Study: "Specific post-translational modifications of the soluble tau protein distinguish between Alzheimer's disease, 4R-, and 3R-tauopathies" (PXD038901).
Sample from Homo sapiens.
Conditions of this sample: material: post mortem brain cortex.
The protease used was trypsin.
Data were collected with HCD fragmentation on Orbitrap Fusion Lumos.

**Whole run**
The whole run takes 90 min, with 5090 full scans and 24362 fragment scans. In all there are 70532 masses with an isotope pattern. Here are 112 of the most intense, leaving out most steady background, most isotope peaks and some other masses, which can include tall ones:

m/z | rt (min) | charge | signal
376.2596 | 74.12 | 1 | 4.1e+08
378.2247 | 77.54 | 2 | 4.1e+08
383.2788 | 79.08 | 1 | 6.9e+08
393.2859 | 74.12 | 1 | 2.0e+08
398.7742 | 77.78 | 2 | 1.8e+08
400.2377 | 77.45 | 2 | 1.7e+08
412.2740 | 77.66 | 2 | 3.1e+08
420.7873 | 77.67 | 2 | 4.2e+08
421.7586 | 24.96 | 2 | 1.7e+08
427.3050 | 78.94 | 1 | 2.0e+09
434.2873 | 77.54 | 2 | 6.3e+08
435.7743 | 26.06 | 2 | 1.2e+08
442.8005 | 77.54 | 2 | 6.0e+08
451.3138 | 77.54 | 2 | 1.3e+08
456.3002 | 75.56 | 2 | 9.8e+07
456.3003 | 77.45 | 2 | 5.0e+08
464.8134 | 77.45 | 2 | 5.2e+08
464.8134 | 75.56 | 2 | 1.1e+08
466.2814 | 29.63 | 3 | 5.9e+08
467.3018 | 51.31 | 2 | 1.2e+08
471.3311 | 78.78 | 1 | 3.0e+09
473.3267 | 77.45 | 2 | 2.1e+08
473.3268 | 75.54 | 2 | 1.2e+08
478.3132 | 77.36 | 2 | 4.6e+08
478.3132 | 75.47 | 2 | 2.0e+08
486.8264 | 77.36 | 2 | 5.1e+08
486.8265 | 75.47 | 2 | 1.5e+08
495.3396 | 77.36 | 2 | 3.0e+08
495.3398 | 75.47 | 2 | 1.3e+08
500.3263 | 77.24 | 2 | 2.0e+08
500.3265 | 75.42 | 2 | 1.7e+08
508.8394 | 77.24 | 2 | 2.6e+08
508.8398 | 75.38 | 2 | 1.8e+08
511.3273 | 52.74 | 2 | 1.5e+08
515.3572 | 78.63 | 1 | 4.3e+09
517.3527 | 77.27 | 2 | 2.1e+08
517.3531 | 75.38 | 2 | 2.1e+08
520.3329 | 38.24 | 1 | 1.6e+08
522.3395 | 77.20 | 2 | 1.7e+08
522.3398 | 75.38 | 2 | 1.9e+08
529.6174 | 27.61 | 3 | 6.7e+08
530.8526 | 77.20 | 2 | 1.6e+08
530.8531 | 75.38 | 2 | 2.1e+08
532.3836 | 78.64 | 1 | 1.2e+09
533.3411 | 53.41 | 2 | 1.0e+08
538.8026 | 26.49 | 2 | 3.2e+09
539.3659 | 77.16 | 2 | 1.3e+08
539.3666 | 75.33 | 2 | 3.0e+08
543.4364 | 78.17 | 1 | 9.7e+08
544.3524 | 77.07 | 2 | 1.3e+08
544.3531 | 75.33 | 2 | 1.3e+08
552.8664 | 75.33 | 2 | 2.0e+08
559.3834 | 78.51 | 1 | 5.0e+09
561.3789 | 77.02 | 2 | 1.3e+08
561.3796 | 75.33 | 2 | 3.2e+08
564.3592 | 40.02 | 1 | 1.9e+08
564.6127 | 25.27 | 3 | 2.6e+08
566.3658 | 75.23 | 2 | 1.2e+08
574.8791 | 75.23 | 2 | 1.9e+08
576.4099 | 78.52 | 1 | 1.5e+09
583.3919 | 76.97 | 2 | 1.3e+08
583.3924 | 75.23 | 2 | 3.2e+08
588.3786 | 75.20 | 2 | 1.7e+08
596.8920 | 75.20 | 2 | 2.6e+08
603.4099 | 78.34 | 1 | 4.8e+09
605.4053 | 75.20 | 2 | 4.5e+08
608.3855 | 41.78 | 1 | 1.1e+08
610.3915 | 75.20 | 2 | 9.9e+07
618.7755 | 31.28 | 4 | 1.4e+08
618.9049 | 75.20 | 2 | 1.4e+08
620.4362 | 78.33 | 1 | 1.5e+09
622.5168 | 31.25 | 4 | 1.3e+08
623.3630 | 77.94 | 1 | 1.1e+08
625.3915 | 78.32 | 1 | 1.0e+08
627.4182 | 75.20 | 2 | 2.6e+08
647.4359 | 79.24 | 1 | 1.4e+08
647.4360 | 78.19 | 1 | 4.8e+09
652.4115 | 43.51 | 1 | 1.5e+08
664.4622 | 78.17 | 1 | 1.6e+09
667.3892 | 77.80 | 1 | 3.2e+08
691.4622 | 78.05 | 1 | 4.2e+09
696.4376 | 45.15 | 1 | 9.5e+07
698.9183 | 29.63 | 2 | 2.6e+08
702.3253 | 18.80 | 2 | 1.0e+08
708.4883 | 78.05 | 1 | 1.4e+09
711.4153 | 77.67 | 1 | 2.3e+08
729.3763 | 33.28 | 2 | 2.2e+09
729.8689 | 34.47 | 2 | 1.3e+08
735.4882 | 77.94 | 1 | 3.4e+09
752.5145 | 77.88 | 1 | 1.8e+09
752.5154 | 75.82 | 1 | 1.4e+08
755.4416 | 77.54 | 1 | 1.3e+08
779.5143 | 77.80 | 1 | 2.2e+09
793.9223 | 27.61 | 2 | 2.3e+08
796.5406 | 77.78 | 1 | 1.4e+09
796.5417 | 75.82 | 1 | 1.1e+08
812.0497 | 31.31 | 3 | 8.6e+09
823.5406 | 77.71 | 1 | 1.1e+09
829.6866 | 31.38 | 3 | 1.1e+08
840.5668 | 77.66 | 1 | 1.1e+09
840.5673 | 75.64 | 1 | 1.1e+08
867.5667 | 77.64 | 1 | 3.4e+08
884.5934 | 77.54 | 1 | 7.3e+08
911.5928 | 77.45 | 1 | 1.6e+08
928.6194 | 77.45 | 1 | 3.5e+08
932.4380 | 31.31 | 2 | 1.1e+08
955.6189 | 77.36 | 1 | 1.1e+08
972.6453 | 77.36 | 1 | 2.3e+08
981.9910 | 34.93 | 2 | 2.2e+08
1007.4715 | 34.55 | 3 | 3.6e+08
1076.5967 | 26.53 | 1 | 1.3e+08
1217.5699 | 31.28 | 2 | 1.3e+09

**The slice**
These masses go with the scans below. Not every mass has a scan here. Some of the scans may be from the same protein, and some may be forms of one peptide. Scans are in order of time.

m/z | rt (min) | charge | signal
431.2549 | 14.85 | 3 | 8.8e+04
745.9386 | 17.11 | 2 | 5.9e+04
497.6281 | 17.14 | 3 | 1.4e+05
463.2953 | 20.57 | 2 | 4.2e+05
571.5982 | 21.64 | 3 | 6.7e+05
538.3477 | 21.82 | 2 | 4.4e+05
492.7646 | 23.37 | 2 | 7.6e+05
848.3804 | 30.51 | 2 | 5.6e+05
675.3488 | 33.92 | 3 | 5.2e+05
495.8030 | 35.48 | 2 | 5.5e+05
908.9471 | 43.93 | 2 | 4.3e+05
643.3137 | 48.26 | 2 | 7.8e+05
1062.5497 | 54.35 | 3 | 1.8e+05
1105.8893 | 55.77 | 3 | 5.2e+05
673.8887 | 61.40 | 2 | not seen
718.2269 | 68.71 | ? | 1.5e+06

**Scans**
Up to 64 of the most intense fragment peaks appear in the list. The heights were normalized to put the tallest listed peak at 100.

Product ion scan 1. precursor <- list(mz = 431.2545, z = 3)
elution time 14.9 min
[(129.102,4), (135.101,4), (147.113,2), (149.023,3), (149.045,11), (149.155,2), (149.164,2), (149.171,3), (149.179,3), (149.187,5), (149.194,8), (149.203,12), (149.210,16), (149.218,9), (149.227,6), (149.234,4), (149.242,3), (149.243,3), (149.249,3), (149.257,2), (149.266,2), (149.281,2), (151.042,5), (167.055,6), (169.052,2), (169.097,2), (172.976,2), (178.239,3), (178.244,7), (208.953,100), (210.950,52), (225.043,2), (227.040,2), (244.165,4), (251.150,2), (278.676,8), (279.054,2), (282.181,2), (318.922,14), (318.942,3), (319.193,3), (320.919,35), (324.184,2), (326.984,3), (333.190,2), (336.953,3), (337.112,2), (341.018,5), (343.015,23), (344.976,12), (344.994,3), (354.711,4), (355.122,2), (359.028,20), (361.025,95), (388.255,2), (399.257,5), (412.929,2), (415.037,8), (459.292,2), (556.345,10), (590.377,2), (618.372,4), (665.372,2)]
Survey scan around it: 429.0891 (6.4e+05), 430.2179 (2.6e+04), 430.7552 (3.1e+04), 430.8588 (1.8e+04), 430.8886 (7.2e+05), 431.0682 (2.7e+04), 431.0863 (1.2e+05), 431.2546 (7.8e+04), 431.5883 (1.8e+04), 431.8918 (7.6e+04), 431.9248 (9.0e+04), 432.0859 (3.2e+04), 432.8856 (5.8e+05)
Best hit: LHKGSAAAPALQK (likely)
Marked peaks:
129.102 → y1-18
147.113 → y1
251.150 → b2
278.676 → y5^2
324.184 → b7-18^2
333.190 → b7^2
388.255 → y3
459.292 → y4
556.345 → y5
665.372 → b7

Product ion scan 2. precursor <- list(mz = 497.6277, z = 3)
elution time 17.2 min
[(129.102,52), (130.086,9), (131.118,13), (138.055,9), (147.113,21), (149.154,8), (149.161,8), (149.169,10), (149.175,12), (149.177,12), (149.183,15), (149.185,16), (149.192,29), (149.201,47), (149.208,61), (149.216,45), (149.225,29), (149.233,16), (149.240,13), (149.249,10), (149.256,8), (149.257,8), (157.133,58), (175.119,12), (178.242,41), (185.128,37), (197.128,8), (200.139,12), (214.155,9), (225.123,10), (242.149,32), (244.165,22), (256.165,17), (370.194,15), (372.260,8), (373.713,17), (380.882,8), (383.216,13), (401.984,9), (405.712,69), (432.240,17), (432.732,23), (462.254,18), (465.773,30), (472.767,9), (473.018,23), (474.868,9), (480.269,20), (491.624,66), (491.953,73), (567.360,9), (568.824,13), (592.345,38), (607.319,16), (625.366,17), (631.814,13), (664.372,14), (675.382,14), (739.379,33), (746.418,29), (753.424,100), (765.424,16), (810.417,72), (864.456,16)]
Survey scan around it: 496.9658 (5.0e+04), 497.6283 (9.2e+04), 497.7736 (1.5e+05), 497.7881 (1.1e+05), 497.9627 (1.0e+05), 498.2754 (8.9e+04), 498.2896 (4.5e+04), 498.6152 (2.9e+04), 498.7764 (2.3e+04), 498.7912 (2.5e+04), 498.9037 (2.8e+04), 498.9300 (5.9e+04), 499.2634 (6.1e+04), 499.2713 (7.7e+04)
Best hit: QLLKDKPEHVGVK (probable)
Marked peaks:
129.102 → y1-18
130.086 → y1-17
147.113 → y1
214.155 → a2
225.123 → b2-17
242.149 → b2
383.216 → y7^2
491.624 → precursor-18^3
491.953 → precursor-17^3
568.824 → y10^2
625.366 → y11^2
664.372 → b12-17^2
765.424 → y7
Probably co-isolated: ALAM(+15.99)GYKPK, charge 2, m/z 497.77; its peaks: b2 185.128, y2 244.165, b3 256.165, y3 372.260, y5 592.345, y6 739.379, y7 810.417

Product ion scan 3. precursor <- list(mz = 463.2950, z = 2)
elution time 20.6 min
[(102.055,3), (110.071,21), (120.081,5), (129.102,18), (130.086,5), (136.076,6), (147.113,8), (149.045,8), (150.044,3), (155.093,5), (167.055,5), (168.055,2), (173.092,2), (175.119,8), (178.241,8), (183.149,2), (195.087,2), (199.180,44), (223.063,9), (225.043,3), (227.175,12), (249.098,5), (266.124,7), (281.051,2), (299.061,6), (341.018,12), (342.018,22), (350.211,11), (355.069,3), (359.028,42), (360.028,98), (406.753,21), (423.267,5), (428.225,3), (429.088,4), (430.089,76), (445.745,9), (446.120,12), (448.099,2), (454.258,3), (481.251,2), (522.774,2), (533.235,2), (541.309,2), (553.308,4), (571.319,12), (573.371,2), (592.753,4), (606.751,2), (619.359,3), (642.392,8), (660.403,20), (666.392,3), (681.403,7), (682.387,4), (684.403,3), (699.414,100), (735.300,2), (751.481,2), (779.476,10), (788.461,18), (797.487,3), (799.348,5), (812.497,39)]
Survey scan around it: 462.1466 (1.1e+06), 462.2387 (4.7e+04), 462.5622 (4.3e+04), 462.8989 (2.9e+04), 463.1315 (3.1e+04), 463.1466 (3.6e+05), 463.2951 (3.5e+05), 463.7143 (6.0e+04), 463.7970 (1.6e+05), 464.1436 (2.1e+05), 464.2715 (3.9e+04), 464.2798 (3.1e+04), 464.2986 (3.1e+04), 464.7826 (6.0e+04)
Best hit: ILGPRLEK (probable)
Marked peaks:
102.055 → imm E
129.102 → y1-18
130.086 → y1-17
147.113 → y1
199.180 → a2
227.175 → b2
350.211 → y6^2
406.753 → y7^2
642.392 → y5
681.403 → y6-18
682.387 → y6-17
699.414 → y6
751.481 → a7
779.476 → b7
812.497 → y7

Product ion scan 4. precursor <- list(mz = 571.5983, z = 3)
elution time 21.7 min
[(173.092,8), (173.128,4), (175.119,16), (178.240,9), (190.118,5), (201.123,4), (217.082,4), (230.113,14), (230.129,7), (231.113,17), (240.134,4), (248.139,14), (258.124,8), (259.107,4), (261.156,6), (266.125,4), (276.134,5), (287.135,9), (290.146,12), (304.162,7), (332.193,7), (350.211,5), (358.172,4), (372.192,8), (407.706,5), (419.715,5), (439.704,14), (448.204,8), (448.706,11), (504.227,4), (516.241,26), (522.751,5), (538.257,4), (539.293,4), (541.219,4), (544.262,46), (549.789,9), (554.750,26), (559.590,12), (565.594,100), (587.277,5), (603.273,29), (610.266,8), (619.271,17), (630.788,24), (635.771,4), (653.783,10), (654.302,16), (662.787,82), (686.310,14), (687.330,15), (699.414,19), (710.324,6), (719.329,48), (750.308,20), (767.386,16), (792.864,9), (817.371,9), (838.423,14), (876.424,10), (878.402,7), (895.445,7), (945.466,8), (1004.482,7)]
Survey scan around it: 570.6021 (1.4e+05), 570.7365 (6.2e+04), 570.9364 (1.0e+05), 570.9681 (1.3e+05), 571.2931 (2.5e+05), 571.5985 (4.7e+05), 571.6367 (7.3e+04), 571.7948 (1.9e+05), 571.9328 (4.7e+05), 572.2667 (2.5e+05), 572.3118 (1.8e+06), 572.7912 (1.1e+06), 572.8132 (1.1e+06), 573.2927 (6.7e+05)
Best hit: QFLSETEKM(+15.99)SPEDR (confident)
Marked peaks:
173.128 → internal LS-28
175.119 → y1
201.123 → internal LS
217.082 → internal SE
248.139 → a2
258.124 → b2-18
259.107 → b2-17
276.134 → b2
290.146 → y2
372.192 → b3-17
407.706 → y7-64^2
439.704 → y7^2
504.227 → y8^2
516.241 → y4
522.751 → y9-64^2
554.750 → y9^2
565.594 → precursor-18^3
587.277 → b5-18
603.273 → y5
610.266 → y10-18^2
619.271 → y10^2
630.788 → y11-64^2
653.783 → y11-18^2
662.787 → y11^2
686.310 → y6-64
687.330 → y12-64^2
710.324 → y12-18^2
719.329 → y12^2
750.308 → y6
792.864 → y13^2
817.371 → b7-18
878.402 → y7
945.466 → b8-18

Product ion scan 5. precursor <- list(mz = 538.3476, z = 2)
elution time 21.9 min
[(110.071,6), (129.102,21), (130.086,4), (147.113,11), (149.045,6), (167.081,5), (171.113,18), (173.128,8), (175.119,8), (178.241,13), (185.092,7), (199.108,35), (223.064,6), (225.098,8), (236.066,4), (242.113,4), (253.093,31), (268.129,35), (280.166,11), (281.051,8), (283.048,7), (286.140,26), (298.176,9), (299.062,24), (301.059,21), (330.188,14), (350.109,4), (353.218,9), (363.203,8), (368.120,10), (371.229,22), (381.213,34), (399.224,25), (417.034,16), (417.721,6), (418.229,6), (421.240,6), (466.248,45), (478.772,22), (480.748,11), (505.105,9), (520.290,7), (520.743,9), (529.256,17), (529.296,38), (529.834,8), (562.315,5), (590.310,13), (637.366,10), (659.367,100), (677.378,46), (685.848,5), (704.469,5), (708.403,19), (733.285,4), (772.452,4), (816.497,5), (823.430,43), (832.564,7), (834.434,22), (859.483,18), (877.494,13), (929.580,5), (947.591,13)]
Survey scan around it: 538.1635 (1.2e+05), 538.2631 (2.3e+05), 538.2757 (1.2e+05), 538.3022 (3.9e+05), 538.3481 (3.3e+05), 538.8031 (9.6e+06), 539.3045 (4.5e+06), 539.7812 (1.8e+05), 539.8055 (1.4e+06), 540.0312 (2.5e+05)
Best hit: KDKVVVFLK (probable)
Marked peaks:
129.102 → y1-18
130.086 → y1-17
147.113 → y1
529.834 → precursor-17^2
704.469 → y6
816.497 → b7
832.564 → y7
929.580 → b8
947.591 → y8

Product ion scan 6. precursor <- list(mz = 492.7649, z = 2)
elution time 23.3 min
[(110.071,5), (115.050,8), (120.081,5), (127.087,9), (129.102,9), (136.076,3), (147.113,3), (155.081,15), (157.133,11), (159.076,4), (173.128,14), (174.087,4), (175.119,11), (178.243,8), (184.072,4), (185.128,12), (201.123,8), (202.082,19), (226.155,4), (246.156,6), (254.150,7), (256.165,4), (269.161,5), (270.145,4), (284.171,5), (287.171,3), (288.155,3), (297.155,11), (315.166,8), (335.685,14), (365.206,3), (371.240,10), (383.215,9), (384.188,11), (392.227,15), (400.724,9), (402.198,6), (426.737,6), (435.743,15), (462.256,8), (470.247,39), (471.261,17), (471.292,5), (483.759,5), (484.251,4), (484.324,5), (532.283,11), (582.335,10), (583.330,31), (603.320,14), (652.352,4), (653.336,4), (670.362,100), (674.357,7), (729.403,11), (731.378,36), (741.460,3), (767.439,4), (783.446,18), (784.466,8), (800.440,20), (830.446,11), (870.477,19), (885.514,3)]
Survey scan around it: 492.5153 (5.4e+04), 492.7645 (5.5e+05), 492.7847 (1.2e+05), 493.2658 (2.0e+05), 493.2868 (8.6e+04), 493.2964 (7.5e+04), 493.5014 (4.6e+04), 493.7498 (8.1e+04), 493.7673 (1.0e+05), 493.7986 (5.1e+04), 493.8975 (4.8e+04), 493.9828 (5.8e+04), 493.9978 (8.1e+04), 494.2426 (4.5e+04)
Best hit: NSLPQAQAR (confident)
Marked peaks:
174.087 → a2
175.119 → y1
184.072 → b2-18
202.082 → b2
246.156 → y2
287.171 → a3
297.155 → b3-18
315.166 → b3
335.685 → y6^2
392.227 → y7^2
426.737 → y8-18^2
435.743 → y8^2
483.759 → precursor-18^2
484.251 → precursor-17^2
653.336 → y6-17
670.362 → y6
783.446 → y7
870.477 → y8

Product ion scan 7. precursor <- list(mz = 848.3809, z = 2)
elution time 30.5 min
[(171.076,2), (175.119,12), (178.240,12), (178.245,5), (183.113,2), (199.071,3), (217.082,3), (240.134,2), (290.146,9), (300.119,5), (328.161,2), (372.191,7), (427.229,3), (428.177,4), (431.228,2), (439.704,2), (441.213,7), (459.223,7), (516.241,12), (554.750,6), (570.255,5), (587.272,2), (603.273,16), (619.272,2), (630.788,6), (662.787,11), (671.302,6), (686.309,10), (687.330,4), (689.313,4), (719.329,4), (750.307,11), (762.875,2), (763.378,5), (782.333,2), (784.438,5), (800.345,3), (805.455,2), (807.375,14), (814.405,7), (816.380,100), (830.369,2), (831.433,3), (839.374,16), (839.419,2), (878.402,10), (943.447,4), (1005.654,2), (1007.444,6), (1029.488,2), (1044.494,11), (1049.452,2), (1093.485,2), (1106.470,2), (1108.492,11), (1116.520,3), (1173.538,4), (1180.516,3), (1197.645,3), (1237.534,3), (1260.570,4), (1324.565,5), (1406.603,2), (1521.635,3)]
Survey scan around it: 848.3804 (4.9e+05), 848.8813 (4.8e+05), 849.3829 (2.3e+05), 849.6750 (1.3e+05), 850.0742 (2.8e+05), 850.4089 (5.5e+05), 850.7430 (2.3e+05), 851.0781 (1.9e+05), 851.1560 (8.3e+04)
Relative to scan 4, this peptide measures about 17.03 Da lighter. Shared peaks include scan 4's y5, y6, y7, y7^2, y9^2, y10^2, y11^2 and y12^2.
Best hit: (-17.03)-QFLSETEKM(+15.99)SPEDR (confident)
Marked peaks:
175.119 → y1
199.071 → internal SE-18
217.082 → internal SE
290.146 → y2
372.191 → b3
431.228 → a4
439.704 → y7^2
441.213 → b4-18
459.223 → b4
516.241 → y4
554.750 → y9^2
570.255 → b5-18
587.272 → y10-64^2
603.273 → y5
619.272 → y10^2
630.788 → y11-64^2
662.787 → y11^2
671.302 → b6-18
686.309 → y6-64
687.330 → y12-64^2
689.313 → b6
719.329 → y12^2
750.307 → y6
800.345 → b7-18
814.405 → y7-64
816.380 → precursor-64^2
839.374 → precursor-18^2
878.402 → y7
943.447 → y8-64
1007.444 → y8
1029.488 → b9-64
1044.494 → y9-64
1093.485 → b9
1108.492 → y9
1116.520 → b10-64
1173.538 → y10-64
1180.516 → b10
1237.534 → y10
1260.570 → y11-64
1324.565 → y11
1406.603 → b12
1521.635 → b13

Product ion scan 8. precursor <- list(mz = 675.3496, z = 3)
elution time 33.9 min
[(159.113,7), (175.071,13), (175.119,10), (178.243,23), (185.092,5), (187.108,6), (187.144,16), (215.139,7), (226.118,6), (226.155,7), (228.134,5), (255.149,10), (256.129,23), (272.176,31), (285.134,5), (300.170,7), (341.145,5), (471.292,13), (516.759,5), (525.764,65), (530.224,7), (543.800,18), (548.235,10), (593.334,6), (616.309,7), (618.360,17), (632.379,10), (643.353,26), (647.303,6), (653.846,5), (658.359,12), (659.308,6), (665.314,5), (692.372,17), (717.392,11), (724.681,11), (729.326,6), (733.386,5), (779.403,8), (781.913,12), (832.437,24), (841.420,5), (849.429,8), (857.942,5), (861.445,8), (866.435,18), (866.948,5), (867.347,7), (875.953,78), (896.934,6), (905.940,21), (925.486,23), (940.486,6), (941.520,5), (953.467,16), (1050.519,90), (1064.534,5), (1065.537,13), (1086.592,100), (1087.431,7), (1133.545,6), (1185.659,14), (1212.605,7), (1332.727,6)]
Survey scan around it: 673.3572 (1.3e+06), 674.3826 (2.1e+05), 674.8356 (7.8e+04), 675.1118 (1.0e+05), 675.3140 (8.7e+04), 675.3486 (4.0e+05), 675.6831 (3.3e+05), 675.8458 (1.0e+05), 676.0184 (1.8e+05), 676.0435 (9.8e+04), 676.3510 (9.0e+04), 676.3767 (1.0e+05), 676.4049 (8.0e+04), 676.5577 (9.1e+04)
Best hit: SSVSTETFVPKQDFPQVK (confident)
Marked peaks:
159.113 → internal SV-28
175.071 → b2
187.108 → internal SV
226.118 → internal PQ
226.155 → internal PK
228.134 → internal QV
256.129 → b3-18
471.292 → y4
543.800 → y9^2
593.334 → y10^2
616.309 → internal PKQDF
618.360 → y5
658.359 → y11-17^2
717.392 → y12^2
733.386 → y6
781.913 → y13^2
832.437 → y14^2
861.445 → y7
866.948 → y15-18^2
875.953 → y15^2
925.486 → y16^2
1086.592 → y9
1185.659 → y10
1332.727 → y11

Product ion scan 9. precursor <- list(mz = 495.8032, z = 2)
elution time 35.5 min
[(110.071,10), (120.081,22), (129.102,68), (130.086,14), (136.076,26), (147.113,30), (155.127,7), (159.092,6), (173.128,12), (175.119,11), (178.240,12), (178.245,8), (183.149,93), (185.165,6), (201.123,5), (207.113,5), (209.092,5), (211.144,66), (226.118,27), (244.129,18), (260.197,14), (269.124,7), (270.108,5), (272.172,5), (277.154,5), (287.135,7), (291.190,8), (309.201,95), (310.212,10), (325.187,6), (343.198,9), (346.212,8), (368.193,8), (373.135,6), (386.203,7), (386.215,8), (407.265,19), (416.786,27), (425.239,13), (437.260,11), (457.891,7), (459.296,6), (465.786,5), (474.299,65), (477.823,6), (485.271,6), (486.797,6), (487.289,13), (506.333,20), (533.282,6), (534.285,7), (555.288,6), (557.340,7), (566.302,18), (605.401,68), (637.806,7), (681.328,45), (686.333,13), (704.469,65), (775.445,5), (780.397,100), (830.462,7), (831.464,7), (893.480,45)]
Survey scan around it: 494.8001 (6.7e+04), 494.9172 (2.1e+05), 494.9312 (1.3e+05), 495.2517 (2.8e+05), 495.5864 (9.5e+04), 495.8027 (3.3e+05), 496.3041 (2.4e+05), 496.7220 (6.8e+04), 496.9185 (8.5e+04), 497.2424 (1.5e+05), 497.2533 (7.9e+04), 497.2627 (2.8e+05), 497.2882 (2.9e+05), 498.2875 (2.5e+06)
Best hit: (+43.01)-DKVVVFLK (probable)
Marked peaks:
120.081 → imm F
129.102 → y1-18
130.086 → y1-17
147.113 → y1
260.197 → y2
269.124 → b2-18
270.108 → b2-17
287.135 → b2
346.212 → internal VVF
368.193 → b3-18
386.203 → b3
407.265 → y3
416.786 → y7^2
459.296 → internal VVFL
485.271 → b4
486.797 → precursor-18^2
487.289 → precursor-17^2
506.333 → y4
605.401 → y5
704.469 → y6

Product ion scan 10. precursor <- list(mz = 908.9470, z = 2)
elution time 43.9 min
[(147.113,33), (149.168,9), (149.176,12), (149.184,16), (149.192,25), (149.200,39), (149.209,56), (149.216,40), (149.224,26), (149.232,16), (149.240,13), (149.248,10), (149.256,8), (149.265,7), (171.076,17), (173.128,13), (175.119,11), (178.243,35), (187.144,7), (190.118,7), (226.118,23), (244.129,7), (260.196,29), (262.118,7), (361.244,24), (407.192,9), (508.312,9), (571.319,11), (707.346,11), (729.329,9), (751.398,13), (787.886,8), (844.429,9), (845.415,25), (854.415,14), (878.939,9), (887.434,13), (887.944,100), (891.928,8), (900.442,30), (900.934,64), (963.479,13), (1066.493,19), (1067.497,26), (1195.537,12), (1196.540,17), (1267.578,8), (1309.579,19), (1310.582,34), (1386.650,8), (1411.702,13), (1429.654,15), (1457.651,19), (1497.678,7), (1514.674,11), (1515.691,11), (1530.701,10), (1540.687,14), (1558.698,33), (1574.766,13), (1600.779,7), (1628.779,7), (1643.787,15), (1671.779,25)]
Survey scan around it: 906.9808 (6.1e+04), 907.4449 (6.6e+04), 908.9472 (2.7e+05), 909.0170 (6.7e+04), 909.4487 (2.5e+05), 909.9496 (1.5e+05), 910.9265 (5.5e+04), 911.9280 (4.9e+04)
Best hit: (+43.01)-SIYGSRFPDENFTLK (probable)
Marked peaks:
147.113 → y1
226.118 → b2-18
244.129 → b2
260.196 → y2
361.244 → y3
407.192 → b3
508.312 → y4
707.346 → b6
751.398 → y6
854.415 → b7
963.479 → y8
1066.493 → b9
1195.537 → b10
1196.540 → b10 isotope
1309.579 → b11

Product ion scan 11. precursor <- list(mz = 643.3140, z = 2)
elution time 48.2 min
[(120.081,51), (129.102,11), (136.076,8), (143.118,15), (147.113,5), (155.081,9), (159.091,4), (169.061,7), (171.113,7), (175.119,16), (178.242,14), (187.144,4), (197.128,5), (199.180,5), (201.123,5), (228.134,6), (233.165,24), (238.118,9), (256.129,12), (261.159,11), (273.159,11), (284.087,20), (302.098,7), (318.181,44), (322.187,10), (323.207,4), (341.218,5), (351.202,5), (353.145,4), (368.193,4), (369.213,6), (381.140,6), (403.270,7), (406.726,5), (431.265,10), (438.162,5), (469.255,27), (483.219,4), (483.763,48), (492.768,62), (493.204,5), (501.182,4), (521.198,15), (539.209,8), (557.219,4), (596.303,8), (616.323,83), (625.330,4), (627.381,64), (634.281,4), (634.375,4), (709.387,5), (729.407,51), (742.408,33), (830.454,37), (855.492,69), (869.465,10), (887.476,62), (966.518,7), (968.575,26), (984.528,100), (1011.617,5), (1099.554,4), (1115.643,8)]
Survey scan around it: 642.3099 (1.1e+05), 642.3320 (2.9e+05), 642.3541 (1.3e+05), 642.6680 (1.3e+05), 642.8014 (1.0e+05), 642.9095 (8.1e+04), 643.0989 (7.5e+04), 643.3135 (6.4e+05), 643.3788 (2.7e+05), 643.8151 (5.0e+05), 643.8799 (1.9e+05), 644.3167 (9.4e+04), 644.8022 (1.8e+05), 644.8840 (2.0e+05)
Best hit: EGDPGTIFFFR (confident)
Marked peaks:
120.081 → imm F
155.081 → internal PG
169.061 → b2-18
175.119 → y1
233.165 → internal IF-28
238.118 → internal PGT-18
256.129 → internal PGT
261.159 → internal IF
284.087 → b3-18
302.098 → b3
322.187 → y2
369.213 → internal PGTI
381.140 → b4-18
406.726 → y6-18^2
438.162 → b5-18
469.255 → y3
483.763 → y8-18^2
492.768 → y8^2
539.209 → b6-18
557.219 → b6
616.323 → y4
729.407 → y5
830.454 → y6
869.465 → y7-18
887.476 → y7
966.518 → y8-18
984.528 → y8
1099.554 → y9

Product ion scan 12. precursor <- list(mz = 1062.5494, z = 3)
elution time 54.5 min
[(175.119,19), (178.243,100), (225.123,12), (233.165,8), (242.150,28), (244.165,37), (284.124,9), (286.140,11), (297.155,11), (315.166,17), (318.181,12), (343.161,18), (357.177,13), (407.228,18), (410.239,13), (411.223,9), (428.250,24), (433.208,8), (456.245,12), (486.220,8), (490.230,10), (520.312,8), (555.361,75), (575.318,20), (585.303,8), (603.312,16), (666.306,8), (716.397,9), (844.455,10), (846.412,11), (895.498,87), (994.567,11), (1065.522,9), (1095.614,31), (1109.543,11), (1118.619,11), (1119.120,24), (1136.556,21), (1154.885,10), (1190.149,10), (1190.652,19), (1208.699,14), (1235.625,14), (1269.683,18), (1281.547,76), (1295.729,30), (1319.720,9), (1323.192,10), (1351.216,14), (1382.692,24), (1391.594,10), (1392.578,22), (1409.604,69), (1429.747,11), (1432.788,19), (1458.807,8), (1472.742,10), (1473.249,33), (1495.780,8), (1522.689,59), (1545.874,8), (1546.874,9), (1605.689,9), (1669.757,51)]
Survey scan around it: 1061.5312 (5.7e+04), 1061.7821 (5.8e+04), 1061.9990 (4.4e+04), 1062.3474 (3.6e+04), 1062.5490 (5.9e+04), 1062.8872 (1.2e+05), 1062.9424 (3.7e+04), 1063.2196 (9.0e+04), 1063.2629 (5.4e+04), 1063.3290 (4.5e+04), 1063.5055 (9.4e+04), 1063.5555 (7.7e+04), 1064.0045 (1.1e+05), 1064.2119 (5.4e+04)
Best hit: LQDEYDSVLYSIVDLHSITVPQDPAVLR (probable)
Marked peaks:
175.119 → y1
225.123 → b2-17
242.150 → b2
284.124 → internal DPA
357.177 → b3
486.220 → b4
555.361 → y5
895.498 → y8
994.567 → y9
1095.614 → y10
1118.619 → y20^2
1119.120 → y20^2 isotope
1208.699 → y11
1295.729 → y12
1432.788 → y13
1472.742 → y26^2
1545.874 → y14
1546.874 → y14 isotope

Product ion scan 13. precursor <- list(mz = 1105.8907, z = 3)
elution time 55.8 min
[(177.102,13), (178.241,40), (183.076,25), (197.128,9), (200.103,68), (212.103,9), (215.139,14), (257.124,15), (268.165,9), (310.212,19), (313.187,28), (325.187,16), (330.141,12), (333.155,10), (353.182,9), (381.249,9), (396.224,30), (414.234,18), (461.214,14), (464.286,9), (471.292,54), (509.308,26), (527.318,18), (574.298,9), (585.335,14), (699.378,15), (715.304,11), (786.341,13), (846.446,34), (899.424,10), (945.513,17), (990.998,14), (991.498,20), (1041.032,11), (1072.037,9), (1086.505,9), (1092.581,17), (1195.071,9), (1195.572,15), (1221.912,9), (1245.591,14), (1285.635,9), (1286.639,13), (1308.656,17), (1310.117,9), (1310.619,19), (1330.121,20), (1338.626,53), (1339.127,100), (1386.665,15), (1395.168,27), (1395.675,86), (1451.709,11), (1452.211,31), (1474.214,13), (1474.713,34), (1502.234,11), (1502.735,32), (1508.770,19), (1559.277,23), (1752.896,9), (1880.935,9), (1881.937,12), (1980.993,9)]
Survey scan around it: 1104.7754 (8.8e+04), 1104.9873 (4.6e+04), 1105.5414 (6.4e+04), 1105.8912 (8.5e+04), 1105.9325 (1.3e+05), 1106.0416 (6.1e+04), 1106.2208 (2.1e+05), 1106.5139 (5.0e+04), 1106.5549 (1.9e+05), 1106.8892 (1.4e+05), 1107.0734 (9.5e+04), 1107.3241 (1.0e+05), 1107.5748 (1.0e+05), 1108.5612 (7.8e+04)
Best hit: AQLTLLGTEMDYVEDKLSSEFVFNNPNIK (confident)
Marked peaks:
183.076 → b2-17
197.128 → internal LT-18
200.103 → b2
212.103 → internal NP
215.139 → internal LT
313.187 → b3
325.187 → internal PNI
396.224 → b4-18
414.234 → b4
471.292 → y4
509.308 → b5-18
527.318 → b5
585.335 → y5
699.378 → y6
846.446 → y7
945.513 → y8
1072.037 → y18^2
1092.581 → y9
1195.071 → y20^2
1195.572 → y20^2 isotope
1308.656 → y11
1310.117 → y22^2
1310.619 → y22^2 isotope
1330.121 → y23-17^2
1338.626 → y23^2
1339.127 → y23^2 isotope
1386.665 → y24-17^2
1395.168 → y24^2
1395.675 → y24^2 isotope
1451.709 → y25^2
1452.211 → y25^2 isotope
1502.234 → y26^2
1502.735 → y26^2 isotope
1508.770 → y13
1880.935 → y16
1881.937 → y16 isotope

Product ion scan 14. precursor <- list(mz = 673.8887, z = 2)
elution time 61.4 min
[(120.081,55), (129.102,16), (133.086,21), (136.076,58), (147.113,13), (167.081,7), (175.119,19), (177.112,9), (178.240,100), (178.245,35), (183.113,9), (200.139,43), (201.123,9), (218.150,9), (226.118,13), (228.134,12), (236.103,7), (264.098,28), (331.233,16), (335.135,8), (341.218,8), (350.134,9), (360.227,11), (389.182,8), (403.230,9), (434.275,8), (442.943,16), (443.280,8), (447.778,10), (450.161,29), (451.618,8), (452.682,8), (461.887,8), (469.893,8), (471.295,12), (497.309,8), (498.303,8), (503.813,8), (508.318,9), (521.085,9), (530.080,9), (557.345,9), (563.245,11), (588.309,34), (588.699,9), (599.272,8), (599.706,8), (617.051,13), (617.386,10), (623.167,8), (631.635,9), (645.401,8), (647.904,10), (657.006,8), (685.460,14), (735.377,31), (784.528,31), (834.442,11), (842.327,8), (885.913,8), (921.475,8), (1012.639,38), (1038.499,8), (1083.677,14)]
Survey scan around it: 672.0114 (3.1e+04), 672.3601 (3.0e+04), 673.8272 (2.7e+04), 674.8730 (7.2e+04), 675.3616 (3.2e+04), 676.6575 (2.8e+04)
Best hit: (+43.01)-GYADIVQLLLAK (probable)
Marked peaks:
129.102 → y1-18
136.076 → imm Y
147.113 → y1
200.139 → y2-18
201.123 → y2-17
218.150 → y2
236.103 → a2
264.098 → b2
331.233 → y3
335.135 → b3
341.218 → internal IVQ
350.134 → internal YAD
450.161 → b4
563.245 → b5
685.460 → y6
784.528 → y7
1012.639 → y9
1083.677 → y10

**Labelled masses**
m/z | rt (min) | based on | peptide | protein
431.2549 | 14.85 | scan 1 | LHKGSAAAPALQK (uncertain) | WARS2, if the peptide is right
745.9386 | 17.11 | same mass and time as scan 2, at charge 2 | QLLKDKPEHVGVK | ISCA1
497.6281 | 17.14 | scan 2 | QLLKDKPEHVGVK | ISCA1
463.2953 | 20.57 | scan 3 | ILGPRLEK | TXN2
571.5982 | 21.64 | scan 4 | QFLSETEKM(+15.99)SPEDR | UCHL1
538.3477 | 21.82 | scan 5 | KDKVVVFLK | GLRX5
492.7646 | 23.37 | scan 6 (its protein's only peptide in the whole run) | NSLPQAQAR | SLFNL1 (rests on one peptide)
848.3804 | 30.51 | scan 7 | (-17.03)-QFLSETEKM(+15.99)SPEDR | UCHL1
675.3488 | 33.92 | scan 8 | SSVSTETFVPKQDFPQVK | RMND1
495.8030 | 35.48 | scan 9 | (+43.01)-DKVVVFLK | GLRX5
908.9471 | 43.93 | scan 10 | (+43.01)-SIYGSRFPDENFTLK | PPIF
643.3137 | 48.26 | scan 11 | EGDPGTIFFFR | RMND1
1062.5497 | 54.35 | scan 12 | LQDEYDSVLYSIVDLHSITVPQDPAVLR | WARS2
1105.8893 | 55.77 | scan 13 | AQLTLLGTEMDYVEDKLSSEFVFNNPNIK | ISCA1
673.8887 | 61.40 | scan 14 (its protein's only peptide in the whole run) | (+43.01)-GYADIVQLLLAK | OSTF1 (rests on one peptide)
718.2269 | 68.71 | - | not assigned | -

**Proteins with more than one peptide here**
- Scans 2 and 13: 2 peptides of Iron-sulfur cluster assembly 1 homolog, mitochondrial (ISCA1, Q9BUE6). These scans cover residues 37-49 and 90-118 of its 129 residues.
- Scans 5 and 9: 2 peptides of Glutaredoxin-related protein 5, mitochondrial (GLRX5, Q86SX6). These scans cover residues 51-59 of its 157 residues.
- Scans 8 and 11: 2 peptides of Required for meiotic nuclear division protein 1 homolog (RMND1, Q9NWS8). These scans cover residues 128-145 and 220-230 of its 449 residues.